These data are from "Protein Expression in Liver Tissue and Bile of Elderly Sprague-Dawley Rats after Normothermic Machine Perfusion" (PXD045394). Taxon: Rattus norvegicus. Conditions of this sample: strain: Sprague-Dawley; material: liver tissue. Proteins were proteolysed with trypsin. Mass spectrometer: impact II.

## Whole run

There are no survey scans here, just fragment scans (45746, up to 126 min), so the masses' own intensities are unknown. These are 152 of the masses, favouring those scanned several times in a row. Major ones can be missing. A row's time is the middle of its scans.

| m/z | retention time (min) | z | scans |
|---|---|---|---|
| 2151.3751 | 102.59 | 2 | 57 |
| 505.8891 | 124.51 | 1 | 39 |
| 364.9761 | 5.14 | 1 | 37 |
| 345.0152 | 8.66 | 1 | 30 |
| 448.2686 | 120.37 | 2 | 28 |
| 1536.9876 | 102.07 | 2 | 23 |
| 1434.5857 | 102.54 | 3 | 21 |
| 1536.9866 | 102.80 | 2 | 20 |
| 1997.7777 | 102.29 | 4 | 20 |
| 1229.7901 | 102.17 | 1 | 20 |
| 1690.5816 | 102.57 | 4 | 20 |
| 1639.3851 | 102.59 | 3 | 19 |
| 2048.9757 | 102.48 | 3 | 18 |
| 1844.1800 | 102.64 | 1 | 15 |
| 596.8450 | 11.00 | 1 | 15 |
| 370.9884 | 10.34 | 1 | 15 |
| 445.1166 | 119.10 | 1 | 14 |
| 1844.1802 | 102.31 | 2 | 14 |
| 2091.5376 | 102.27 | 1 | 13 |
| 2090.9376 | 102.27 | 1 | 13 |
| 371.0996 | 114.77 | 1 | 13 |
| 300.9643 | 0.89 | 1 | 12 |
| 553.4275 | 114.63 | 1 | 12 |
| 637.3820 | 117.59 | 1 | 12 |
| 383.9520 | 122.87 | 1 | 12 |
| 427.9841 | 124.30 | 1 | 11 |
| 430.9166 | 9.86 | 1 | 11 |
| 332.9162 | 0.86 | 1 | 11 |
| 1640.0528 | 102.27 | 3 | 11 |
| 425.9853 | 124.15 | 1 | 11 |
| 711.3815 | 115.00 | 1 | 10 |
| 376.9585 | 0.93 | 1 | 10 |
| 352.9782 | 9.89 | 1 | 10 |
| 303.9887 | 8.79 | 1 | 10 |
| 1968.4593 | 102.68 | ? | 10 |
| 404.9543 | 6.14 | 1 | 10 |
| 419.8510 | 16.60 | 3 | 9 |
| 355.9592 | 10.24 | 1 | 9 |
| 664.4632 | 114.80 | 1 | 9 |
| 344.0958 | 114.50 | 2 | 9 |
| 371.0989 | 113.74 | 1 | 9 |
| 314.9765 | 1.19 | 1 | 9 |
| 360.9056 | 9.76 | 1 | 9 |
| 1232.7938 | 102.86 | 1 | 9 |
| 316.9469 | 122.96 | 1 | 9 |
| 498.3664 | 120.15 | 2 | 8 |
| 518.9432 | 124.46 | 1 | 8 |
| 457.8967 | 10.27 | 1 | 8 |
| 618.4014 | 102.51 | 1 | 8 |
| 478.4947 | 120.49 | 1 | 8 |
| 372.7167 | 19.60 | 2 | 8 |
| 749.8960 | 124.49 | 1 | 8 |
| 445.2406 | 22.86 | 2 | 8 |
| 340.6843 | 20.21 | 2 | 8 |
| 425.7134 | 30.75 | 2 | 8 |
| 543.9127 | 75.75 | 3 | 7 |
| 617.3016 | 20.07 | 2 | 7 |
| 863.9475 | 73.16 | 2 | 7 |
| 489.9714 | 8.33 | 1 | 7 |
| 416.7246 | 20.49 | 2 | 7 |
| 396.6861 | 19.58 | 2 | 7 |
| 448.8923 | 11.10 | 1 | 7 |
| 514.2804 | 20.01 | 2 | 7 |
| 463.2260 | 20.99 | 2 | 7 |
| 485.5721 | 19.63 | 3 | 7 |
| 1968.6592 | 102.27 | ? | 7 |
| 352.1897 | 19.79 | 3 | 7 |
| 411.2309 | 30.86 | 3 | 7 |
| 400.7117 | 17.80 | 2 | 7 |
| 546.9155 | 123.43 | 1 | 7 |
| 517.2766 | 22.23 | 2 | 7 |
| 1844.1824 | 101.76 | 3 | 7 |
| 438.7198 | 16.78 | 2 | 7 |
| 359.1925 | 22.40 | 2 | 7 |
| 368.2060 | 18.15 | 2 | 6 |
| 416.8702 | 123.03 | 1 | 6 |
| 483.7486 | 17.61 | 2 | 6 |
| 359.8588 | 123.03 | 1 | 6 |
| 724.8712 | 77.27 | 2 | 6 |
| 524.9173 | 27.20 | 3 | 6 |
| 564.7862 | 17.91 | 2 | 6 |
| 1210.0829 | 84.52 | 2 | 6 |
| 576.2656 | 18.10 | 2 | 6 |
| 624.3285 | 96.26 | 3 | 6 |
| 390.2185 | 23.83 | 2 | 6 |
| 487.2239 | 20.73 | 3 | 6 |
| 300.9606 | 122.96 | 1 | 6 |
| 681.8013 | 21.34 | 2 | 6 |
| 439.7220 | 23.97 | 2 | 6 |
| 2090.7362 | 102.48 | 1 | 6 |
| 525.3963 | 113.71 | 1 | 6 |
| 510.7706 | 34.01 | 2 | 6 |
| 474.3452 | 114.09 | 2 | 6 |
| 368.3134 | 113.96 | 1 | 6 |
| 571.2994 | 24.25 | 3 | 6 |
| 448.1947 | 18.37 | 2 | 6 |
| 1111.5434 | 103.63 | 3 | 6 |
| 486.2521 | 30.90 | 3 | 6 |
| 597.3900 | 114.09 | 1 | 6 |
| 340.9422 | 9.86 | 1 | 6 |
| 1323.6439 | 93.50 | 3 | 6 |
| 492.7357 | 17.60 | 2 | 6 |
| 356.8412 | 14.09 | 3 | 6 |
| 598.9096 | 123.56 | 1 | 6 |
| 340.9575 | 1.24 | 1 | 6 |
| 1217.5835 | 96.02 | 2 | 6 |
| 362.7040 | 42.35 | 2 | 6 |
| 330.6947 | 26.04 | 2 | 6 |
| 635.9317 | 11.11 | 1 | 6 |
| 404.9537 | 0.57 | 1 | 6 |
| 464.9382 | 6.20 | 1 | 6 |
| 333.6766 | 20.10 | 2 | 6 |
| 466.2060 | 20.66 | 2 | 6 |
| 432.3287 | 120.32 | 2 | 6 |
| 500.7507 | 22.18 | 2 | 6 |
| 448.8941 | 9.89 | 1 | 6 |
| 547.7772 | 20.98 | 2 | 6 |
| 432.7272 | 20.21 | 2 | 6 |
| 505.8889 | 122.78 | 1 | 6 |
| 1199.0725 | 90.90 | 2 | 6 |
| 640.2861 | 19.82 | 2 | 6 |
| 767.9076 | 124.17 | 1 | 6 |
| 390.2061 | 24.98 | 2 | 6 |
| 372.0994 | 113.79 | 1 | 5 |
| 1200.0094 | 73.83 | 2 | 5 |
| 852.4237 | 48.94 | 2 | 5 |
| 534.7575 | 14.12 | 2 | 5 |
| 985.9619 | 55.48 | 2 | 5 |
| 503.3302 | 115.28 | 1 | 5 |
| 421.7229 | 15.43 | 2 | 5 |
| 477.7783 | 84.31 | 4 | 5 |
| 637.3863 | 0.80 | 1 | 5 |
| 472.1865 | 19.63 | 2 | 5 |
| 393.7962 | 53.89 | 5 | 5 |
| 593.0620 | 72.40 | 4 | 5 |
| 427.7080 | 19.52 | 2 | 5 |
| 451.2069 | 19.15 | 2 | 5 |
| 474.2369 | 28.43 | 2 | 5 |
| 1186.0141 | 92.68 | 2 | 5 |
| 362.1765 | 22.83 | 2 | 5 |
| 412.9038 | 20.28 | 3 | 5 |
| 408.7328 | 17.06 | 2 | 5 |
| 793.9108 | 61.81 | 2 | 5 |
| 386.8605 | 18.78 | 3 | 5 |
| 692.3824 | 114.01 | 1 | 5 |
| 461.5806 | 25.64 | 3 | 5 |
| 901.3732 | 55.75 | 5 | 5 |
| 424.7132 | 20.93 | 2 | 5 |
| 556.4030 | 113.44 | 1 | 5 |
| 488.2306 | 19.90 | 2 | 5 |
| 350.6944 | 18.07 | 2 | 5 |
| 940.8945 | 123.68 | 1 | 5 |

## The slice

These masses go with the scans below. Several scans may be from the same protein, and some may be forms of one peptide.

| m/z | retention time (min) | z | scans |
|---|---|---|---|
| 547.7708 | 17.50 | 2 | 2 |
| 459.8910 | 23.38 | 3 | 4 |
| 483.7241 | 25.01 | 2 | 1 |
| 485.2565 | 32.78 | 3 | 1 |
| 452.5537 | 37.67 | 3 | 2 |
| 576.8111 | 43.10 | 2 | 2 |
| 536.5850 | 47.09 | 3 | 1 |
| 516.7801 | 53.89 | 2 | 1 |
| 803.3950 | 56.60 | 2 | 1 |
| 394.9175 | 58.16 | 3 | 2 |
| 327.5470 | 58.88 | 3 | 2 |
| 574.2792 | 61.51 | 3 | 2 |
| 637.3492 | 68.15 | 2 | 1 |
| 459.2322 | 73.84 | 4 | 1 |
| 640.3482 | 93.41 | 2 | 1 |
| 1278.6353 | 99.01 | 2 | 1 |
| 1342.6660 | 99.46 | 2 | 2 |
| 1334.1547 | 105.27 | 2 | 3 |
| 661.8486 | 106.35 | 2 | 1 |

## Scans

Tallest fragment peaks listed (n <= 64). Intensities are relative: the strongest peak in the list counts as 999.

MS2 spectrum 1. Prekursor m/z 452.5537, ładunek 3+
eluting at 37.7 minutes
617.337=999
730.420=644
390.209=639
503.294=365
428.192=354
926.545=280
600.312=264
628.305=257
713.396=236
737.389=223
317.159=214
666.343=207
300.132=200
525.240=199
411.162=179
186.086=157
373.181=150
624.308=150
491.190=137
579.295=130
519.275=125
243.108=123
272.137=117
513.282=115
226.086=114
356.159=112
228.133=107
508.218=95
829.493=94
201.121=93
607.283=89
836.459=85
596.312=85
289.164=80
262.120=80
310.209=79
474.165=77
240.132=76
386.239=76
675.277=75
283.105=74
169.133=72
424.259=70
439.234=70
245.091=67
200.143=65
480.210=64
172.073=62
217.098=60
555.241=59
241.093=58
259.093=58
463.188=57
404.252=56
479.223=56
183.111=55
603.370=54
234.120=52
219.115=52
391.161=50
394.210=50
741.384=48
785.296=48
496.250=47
Likeliest peptide: NFEEVAFDEKK, 90%
Explained peaks: 234.120 = a2 | 245.091 = b2-NH3 | 262.120 = b2 | 386.239 = y3-H2O | 391.161 = b3 | 404.252 = y3 | 519.275 = y4 | 666.343 = y5 | 737.389 = y6 | 836.459 = y7
Likely interfering peptide: GQNQPVLNITNR (3+), giving 289.164 = y2 | 300.132 = b3 | 390.209 = y3 | 428.192 = b4 | 503.294 = y4 | 525.240 = b5 | 617.337 = y5 | 624.308 = b6 | 730.420 = y6 | 829.493 = y7 | 926.545 = y8

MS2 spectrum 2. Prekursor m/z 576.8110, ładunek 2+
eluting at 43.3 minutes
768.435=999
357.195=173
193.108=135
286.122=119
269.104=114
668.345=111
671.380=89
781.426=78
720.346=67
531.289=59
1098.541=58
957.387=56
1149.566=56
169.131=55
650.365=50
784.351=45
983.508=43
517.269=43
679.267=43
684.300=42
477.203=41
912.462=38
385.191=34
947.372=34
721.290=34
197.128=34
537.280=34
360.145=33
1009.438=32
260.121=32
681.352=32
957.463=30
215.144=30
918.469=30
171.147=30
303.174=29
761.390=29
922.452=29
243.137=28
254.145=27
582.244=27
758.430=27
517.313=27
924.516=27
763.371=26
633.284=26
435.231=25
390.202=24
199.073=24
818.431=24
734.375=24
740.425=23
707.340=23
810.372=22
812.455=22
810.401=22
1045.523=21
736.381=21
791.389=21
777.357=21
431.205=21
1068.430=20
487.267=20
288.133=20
Likeliest peptide: no peptide assigned

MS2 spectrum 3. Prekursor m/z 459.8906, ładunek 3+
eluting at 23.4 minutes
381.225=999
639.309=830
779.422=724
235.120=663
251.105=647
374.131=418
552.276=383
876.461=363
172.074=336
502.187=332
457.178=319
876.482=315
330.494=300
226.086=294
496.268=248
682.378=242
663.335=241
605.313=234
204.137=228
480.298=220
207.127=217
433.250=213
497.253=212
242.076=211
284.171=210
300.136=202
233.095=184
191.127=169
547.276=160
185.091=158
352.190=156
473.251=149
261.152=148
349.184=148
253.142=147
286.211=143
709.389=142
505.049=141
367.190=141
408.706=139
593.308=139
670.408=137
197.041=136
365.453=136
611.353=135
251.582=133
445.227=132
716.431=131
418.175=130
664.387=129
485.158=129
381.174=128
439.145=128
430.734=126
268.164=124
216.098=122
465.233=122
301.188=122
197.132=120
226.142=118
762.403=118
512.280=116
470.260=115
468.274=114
Likeliest peptide: DSGNQPPAMVPHK, 99%
Explained peaks: 242.076 = b3-H2O | 284.171 = y2 | 300.136 = internal PAM | 374.131 = b4 | 381.225 = y3 | 480.298 = y4 | 485.158 = b5-NH3 | 502.187 = b5 | 682.378 = y6 | 762.403 = y7-NH3 | 779.422 = y7 | 876.482 = y8

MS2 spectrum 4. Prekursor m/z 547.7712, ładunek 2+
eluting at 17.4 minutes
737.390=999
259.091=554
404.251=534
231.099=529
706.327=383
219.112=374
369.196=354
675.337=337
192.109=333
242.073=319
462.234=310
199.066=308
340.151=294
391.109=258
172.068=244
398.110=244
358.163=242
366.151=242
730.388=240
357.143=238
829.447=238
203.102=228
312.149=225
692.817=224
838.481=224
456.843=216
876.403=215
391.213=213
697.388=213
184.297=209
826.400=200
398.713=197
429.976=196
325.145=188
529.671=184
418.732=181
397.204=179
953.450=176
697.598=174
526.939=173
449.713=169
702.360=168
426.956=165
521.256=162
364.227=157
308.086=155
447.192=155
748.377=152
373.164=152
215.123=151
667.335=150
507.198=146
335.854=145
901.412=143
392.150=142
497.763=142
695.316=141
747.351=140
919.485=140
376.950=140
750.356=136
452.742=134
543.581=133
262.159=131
Likeliest peptide: no peptide assigned

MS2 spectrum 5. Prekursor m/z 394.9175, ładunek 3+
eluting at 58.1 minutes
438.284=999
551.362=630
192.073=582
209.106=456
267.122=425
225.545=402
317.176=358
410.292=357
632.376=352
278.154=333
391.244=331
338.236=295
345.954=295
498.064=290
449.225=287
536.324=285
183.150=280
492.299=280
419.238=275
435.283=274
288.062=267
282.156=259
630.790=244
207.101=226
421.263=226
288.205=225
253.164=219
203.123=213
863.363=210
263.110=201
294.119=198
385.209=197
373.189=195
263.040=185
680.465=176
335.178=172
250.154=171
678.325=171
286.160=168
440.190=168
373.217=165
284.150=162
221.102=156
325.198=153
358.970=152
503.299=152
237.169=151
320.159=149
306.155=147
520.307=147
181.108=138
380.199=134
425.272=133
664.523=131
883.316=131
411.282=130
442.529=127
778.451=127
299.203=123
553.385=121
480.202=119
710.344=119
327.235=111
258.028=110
Likeliest peptide: LRPALLAGIMK, 90%
Explained peaks: 253.164 = b2-NH3 | 278.154 = y2 | 325.198 = internal RPA | 373.189 = internal AGIM | 391.244 = y3 | 421.263 = b4-NH3 | 438.284 = b4 | 551.362 = b5 | 632.376 = y6

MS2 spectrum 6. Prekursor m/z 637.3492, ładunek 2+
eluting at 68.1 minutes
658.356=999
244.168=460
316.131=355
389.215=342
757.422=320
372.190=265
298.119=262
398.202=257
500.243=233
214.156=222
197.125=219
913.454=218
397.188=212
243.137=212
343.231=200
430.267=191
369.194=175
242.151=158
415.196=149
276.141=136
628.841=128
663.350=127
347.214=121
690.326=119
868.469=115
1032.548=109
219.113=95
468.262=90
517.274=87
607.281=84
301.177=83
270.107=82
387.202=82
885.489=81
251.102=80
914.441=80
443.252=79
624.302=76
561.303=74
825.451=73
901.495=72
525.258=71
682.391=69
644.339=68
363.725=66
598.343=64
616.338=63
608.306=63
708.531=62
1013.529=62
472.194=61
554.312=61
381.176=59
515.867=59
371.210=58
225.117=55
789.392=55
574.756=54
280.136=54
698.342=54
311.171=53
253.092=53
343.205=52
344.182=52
Likeliest peptide: QLFQVPMSVPK, 99%
Explained peaks: 214.156 = a2 | 242.151 = b2 | 244.168 = y2 | 298.119 = internal PMS-H2O | 316.131 = internal PMS | 343.231 = y3 | 371.210 = b3-H2O | 372.190 = b3-NH3 | 389.215 = b3 | 415.196 = internal VPMS | 430.267 = y4 | 443.252 = y8^2+ | 500.243 = b4-NH3 | 517.274 = b4 | 561.303 = y5 | 598.343 = b5-H2O | 616.338 = b5 | 628.841 = parent-NH3^2+ | 658.356 = y6 | 757.422 = y7 | 868.469 = y8-NH3 | 885.489 = y8 | 913.454 = b8-H2O | 914.441 = b8-NH3 | 1013.529 = b9-NH3 | 1032.548 = y9

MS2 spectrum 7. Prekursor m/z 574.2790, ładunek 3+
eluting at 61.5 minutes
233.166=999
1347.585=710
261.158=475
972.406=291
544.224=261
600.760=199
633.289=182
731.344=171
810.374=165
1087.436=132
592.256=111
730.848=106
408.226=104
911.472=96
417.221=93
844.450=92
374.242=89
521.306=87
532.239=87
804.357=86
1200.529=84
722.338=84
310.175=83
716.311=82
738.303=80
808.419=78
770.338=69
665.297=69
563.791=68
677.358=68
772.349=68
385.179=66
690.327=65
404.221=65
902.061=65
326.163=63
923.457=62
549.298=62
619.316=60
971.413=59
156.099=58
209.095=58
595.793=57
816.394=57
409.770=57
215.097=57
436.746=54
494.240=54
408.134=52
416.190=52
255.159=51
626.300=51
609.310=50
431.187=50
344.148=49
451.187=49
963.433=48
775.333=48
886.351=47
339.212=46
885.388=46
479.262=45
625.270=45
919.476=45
Likeliest peptide: LFIFIDSDHTDNQR, 99%
Explained peaks: 233.166 = a2 | 261.158 = b2 | 374.242 = b3 | 408.226 = internal FIF | 417.221 = y3 | 521.306 = b4 | 532.239 = y4 | 544.224 = y9^2+ | 592.256 = y10-NH3^2+ | 600.760 = y10^2+ | 633.289 = y5 | 665.297 = y11-H2O^2+ | 722.338 = y12-NH3^2+ | 730.848 = y12^2+ | 731.344 = y12^2+ M+1 | 770.338 = y6 | 804.357 = y13^2+ | 885.388 = y7 | 972.406 = y8 | 1087.436 = y9 | 1200.529 = y10 | 1347.585 = y11

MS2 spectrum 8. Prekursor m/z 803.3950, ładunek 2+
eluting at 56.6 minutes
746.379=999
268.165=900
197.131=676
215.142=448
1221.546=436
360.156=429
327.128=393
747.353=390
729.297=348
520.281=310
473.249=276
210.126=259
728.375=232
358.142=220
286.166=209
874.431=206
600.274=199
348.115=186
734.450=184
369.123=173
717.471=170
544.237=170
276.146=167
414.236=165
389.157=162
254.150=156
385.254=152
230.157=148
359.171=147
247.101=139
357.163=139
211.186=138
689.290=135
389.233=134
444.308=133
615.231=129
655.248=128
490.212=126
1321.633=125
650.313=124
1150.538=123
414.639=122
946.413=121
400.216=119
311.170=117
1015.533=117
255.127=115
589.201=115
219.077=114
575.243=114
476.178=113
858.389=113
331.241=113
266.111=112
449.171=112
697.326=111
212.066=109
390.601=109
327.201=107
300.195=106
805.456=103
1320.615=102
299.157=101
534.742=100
Likeliest peptide: LTAVSMEQPEMLEK, 99%
Explained peaks: 197.131 = b2-H2O | 215.142 = b2 | 268.165 = b3-H2O | 358.142 = internal PEM | 389.233 = y3 | 476.178 = internal SMEQ | 520.281 = y4 | 728.375 = y6-H2O | 746.379 = y6 | 874.431 = y7 | 1221.546 = y10 | 1320.615 = y11

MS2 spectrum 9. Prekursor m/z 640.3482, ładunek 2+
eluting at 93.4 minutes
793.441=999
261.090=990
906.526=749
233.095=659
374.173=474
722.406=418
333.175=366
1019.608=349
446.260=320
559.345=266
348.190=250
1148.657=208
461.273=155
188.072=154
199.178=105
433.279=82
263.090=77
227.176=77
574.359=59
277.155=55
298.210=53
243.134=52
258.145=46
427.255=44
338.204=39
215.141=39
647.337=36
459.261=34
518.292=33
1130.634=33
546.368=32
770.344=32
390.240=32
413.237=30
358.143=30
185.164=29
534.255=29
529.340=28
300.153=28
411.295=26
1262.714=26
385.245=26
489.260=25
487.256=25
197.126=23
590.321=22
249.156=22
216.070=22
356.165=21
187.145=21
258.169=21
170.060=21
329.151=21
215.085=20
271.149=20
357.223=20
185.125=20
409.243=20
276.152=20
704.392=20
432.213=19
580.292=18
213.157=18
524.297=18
Likeliest peptide: MELLAYLLGEK, 99%
Explained peaks: 199.178 = internal LL-CO | 227.176 = internal LL | 233.095 = a2 | 243.134 = internal EL | 258.145 = y2-H2O | 261.090 = b2 | 276.152 = y2 | 277.155 = internal YL | 298.210 = internal LLA | 300.153 = internal LGE | 333.175 = y3 | 348.190 = internal LAY | 356.165 = b3-H2O | 374.173 = b3 | 390.240 = internal YLL | 413.237 = internal LLGE | 427.255 = internal ELLA | 446.260 = y4 | 459.261 = a4 | 461.273 = internal LLAY | 487.256 = b4 | 559.345 = y5 | 704.392 = y6-H2O | 722.406 = y6 | 793.441 = y7 | 906.526 = y8 | 1019.608 = y9 | 1130.634 = y10-H2O | 1148.657 = y10

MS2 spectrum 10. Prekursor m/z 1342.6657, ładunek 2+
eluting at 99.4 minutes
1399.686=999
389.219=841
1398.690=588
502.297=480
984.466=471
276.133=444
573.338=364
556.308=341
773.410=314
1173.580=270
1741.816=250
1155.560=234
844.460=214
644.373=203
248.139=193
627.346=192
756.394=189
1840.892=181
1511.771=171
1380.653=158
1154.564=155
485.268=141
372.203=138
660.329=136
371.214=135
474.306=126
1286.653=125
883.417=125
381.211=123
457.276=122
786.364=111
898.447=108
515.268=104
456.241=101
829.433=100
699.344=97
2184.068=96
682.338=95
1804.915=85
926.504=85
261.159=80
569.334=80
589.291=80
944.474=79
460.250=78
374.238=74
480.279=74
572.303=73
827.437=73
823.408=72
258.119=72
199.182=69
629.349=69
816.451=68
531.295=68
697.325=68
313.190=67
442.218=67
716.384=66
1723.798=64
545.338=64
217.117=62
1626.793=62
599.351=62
Likeliest peptide: QFLLAAEAVDDIPFGITSNSDVFSK, 99%
Explained peaks: 217.117 = y2-NH3 | 248.139 = a2 | 258.119 = b2-H2O | 261.159 = internal FL | 276.133 = b2 | 371.214 = b3-H2O | 381.211 = y3 | 389.219 = b3 | 474.306 = a4 | 480.279 = y4 | 485.268 = b4-NH3 | 502.297 = b4 | 556.308 = b5-NH3 | 573.338 = b5 | 627.346 = b6-NH3 | 644.373 = b6 | 682.338 = y6 | 756.394 = y14^2+ | 773.410 = b7 | 827.437 = b8-NH3 | 844.460 = b8 | 883.417 = y8 | 926.504 = b9-NH3 | 984.466 = y9 | 1154.564 = y11 | 1155.560 = b11-H2O | 1173.580 = b11 | 1286.653 = b12 | 1380.653 = y13-H2O | 1398.690 = y13 | 1399.686 = y13 M+1 | 1511.771 = y14 | 1626.793 = y15 | 1723.798 = y16-H2O | 1741.816 = y16 | 1840.892 = y17

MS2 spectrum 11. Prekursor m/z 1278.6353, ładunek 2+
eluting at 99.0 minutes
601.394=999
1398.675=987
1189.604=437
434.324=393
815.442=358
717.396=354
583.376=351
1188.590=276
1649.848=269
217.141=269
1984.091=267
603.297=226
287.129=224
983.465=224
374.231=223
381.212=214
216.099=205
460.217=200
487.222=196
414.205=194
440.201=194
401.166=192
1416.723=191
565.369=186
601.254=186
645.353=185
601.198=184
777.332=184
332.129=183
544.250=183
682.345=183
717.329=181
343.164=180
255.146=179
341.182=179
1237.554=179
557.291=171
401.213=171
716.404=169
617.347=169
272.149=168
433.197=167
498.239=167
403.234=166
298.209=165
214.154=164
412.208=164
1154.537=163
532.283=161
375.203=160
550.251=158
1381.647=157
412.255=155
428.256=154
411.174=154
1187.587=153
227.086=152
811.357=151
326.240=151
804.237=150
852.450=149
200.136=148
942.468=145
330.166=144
Likeliest peptide: FLLAAEAVDDIPFGITSNSDVFSK, 50%; else something else, 50%
Explained peaks: 381.212 = y3 | 645.353 = b6 | 682.345 = y6 | 716.404 = b7 | 1381.647 = y13-NH3 | 1398.675 = y13

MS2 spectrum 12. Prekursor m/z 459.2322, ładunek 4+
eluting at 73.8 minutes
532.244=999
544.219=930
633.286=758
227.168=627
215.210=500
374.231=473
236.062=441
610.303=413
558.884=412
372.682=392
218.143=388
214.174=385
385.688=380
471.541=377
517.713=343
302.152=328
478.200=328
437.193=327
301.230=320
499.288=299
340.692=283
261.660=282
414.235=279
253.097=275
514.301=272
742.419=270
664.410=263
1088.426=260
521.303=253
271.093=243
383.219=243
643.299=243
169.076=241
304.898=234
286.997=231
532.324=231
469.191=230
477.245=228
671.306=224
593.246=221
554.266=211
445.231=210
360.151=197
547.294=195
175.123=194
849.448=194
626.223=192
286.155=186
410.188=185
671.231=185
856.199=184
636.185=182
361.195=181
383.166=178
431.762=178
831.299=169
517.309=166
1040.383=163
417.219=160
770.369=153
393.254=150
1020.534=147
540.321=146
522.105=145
Compared with scan 7, this peptide measures about 113.08 Da heavier. Recurring here: that scan's y3, y4, y5 and y9^2+.
Likeliest peptide: ILFIFIDSDHTDNQR, 90%
Explained peaks: 286.155 = y2-NH3 | 385.688 = y6^2+ | 417.219 = y3 | 478.200 = y8-NH3^2+ | 532.244 = y4 | 544.219 = y9^2+ | 633.286 = y5 | 770.369 = y6

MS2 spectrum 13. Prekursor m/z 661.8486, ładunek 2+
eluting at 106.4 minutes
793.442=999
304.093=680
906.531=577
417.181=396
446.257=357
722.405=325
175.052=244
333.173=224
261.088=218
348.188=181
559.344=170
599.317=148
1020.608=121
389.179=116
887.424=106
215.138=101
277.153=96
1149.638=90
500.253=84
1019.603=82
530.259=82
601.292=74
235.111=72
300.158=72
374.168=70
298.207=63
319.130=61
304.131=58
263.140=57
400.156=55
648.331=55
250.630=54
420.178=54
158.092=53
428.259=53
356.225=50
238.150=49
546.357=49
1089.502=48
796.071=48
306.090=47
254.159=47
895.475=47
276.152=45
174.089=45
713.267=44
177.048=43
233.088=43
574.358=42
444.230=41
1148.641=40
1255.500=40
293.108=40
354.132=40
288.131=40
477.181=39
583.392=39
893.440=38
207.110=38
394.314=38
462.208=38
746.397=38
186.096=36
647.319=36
Against scan 9, this peptide measures about 43.00 Da heavier. Shared peaks include scan 9's y3, y4, y5, y6, y7, y8, y9 and y10. Moved by the same mass: that scan's b2 to 304.093, b3 to 417.181, b4 to 530.259.
Likeliest peptide: [Carbamyl]-MELLAYLLGEK, 90%
Explained peaks: 175.052 = b1 | 276.152 = y2 | 277.153 = internal YL | 304.093 = b2 | 333.173 = y3 | 348.188 = internal LAY | 389.179 = a3 | 417.181 = b3 | 446.257 = y4 | 530.259 = b4 | 559.344 = y5 | 601.292 = b5 | 722.405 = y6 | 793.442 = y7 | 906.531 = y8 | 1019.603 = y9 | 1148.641 = y10

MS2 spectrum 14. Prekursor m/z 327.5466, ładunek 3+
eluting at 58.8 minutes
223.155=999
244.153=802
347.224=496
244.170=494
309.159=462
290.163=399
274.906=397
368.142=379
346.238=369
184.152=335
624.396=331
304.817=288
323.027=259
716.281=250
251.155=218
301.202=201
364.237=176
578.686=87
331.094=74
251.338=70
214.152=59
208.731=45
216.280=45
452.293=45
Likeliest peptide: HILLFLPK, 90%
Explained peaks: 223.155 = a2 | 244.153 = y4-NH3^2+ | 244.170 = y2 | 251.155 = b2 | 364.237 = b3 | 624.396 = b5

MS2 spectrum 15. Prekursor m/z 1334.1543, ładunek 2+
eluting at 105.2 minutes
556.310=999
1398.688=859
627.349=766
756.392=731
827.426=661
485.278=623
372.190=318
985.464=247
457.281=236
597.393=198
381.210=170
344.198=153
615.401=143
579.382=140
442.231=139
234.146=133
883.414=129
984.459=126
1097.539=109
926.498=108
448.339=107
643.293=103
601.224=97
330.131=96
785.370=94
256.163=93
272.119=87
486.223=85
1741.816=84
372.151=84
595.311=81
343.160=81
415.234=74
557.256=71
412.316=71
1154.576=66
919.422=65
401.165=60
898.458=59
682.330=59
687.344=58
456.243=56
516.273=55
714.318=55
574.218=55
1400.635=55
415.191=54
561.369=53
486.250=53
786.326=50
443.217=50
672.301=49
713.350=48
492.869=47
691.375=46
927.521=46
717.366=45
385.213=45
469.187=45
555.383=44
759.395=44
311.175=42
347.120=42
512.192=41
Compared with scan 10, this peptide measures about 17.02 Da lighter. Recurring here: that scan's y3, y6, y8, y9, y11, y13 and y16. Moved by the same mass: scan 10's b3 to 372.190, b4 to 485.278, b5 to 556.310, b6 to 627.349, b7 to 756.392.
Likeliest peptide: [Gln->pyro-Glu]-QFLLAAEAVDDIPFGITSNSDVFSK, 99%
Explained peaks: 234.146 = y2 | 256.163 = internal LAA | 330.131 = internal VDD | 343.160 = internal AAEA | 344.198 = a3 | 372.190 = b3 | 381.210 = y3 | 401.165 = internal AVDD | 415.234 = internal IPFG | 457.281 = a4 | 485.278 = b4 | 556.310 = b5 | 595.311 = y5 | 627.349 = b6 | 682.330 = y6 | 756.392 = b7 | 827.426 = b8 | 883.414 = y8 | 926.498 = b9 | 984.459 = y9 | 1097.539 = y10 | 1154.576 = y11 | 1398.688 = y13 | 1741.816 = y16

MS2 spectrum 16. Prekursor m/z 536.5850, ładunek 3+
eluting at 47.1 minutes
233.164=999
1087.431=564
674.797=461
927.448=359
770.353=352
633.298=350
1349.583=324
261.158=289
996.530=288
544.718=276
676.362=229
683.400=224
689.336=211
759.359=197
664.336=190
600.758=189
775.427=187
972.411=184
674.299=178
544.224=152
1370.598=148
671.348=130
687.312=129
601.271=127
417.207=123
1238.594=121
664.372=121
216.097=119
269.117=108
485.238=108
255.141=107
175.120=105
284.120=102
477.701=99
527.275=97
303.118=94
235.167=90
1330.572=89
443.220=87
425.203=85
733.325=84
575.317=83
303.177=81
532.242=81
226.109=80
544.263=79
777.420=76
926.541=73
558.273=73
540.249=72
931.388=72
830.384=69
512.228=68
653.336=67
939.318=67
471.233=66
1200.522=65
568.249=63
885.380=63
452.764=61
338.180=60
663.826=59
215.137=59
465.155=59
Compared with scan 7, the neutral mass is about 113.08 Da lighter. Recurring here: that scan's y5, y6, y7, y8, y9, y9^2+, y10 and y10^2+. Shifted by that mass, divided by the ion's charge: scan 7's b3 to 261.158 (b2 here), y12^2+ to 674.299 (y11^2+ here).
Likeliest peptide: FIFIDSDHTDNQR, 99%
Explained peaks: 175.120 = y1 | 233.164 = a2 | 261.158 = b2 | 303.177 = y2 | 477.701 = y8-H2O^2+ | 532.242 = y4 | 544.224 = y9^2+ | 600.758 = y10^2+ | 633.298 = y5 | 674.299 = y11^2+ | 770.353 = y6 | 885.380 = y7 | 972.411 = y8 | 1087.431 = y9 | 1200.522 = y10 | 1330.572 = y11-NH3

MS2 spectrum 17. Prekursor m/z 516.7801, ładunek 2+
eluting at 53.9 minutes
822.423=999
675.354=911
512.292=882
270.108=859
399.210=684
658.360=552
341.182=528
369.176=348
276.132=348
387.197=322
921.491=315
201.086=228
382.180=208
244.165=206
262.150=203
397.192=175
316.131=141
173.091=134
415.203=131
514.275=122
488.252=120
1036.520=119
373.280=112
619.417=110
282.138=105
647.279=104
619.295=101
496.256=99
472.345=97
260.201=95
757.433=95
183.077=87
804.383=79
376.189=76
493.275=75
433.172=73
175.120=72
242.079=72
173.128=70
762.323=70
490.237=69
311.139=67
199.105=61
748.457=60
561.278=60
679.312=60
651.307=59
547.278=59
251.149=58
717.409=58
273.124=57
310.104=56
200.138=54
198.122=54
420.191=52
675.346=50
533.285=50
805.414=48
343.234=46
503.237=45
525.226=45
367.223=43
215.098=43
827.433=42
Relative to scan 6, the neutral mass is about 241.14 Da lighter. Recurring here: scan 6's y2, y3, y6 and y7. Moved by the same mass: that scan's b4 to 276.132 (b2 here).
Likeliest peptide: FQVPMSVPK, 50%; else something else, 50%
Explained peaks: 244.165 = y2 | 276.132 = b2 | 343.234 = y3 | 658.360 = y6 | 757.433 = y7

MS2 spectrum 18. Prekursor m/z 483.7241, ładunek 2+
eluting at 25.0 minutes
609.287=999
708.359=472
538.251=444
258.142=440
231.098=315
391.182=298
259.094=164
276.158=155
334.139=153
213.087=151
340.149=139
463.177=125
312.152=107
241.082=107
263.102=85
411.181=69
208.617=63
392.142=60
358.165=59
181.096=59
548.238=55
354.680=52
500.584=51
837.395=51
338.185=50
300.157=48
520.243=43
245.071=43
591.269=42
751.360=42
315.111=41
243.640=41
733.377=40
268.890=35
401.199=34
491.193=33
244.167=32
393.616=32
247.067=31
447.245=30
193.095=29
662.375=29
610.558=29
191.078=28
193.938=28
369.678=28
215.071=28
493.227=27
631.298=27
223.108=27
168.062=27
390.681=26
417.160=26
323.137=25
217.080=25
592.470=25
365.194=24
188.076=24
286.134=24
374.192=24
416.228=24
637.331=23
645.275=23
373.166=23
Likeliest peptide: EEVAFDEK, 99%
Explained peaks: 231.098 = a2 | 241.082 = b2-H2O | 258.142 = y2-H2O | 259.094 = b2 | 263.102 = internal FD | 276.158 = y2 | 300.157 = internal EVA | 334.139 = internal AFD | 340.149 = b3-H2O | 354.680 = y6^2+ | 358.165 = b3 | 373.166 = y3-H2O | 391.182 = y3 | 411.181 = b4-H2O | 520.243 = y4-H2O | 538.251 = y4 | 591.269 = y5-H2O | 609.287 = y5 | 708.359 = y6 | 837.395 = y7

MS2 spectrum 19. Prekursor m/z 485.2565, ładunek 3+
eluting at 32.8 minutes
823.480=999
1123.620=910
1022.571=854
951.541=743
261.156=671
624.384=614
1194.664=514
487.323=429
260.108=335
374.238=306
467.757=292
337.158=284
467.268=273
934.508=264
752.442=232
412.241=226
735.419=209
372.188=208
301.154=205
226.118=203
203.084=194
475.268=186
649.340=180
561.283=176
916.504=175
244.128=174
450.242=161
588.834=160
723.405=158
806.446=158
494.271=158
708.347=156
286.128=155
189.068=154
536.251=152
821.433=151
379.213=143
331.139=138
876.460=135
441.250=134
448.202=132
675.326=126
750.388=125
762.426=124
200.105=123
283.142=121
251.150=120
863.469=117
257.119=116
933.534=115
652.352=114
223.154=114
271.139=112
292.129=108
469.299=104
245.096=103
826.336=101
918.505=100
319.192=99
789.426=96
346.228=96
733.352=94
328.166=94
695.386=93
Likeliest peptide: AGMATAQAQHLLNK, 99%
Explained peaks: 189.068 = internal GM | 200.105 = internal AQ | 203.084 = internal MA | 223.154 = internal HL-CO | 244.128 = y2-NH3 | 251.150 = internal HL | 260.108 = b3 | 261.156 = y2 | 271.139 = internal AQA | 283.142 = internal TAQ-H2O | 301.154 = internal TAQ | 331.139 = b4 | 372.188 = internal ATAQ | 374.238 = y3 | 412.241 = y7^2+ | 467.757 = y8-NH3^2+ | 487.323 = y4 | 588.834 = y11-H2O^2+ | 624.384 = y5 | 735.419 = y6-NH3 | 752.442 = y6 | 806.446 = y7-NH3 | 823.480 = y7 | 934.508 = y8-NH3 | 951.541 = y8 | 1022.571 = y9 | 1123.620 = y10 | 1194.664 = y11

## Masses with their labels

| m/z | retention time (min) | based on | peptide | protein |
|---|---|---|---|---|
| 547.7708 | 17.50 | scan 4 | unassigned | - |
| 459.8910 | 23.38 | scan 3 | DSGNQPPAMVPHK | Gstk1 |
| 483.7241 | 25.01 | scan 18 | EEVAFDEK | P4hb |
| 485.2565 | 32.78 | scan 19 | AGMATAQAQHLLNK | Gstk1 |
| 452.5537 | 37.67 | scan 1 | NFEEVAFDEKK | P4hb |
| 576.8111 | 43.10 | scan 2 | unassigned | - |
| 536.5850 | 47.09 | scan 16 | FIFIDSDHTDNQR | P4hb |
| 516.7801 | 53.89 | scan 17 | FQVPMSVPK (uncertain) | Gstk1, if the peptide is right |
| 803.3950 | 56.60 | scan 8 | LTAVSMEQPEMLEK | Gstk1 |
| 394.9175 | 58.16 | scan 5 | LRPALLAGIMK | Gstk1 |
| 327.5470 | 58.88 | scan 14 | HILLFLPK | P4hb |
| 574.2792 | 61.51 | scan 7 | LFIFIDSDHTDNQR | P4hb |
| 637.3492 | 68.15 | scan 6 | QLFQVPMSVPK | Gstk1 |
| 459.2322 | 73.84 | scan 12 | ILFIFIDSDHTDNQR | P4hb |
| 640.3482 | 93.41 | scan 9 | MELLAYLLGEK | Gstk1 |
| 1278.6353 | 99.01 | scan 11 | FLLAAEAVDDIPFGITSNSDVFSK (only a guess) | P4hb, if the peptide is right |
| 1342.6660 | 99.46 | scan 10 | QFLLAAEAVDDIPFGITSNSDVFSK | P4hb |
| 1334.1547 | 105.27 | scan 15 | [Gln->pyro-Glu]-QFLLAAEAVDDIPFGITSNSDVFSK | P4hb |
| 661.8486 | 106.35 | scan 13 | [Carbamyl]-MELLAYLLGEK | Gstk1 |

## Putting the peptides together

- Scans 1, 7, 10, 12, 14, 15, 16 and 18: 7 peptides of Protein disulfide-isomerase (P4hb, P04785). These scans cover residues 173-197, 258-265, 288-302 and 378-388 of its 509 residues. Scan 11 may belong here too.
- Scans 3, 5, 6, 8, 9, 13 and 19: 6 peptides of Glutathione S-transferase kappa 1 (Gstk1, P24473). These scans cover residues 39-62, 75-85, 103-116, 145-158 and 203-213 of its 226 residues. Scan 17 may belong here too.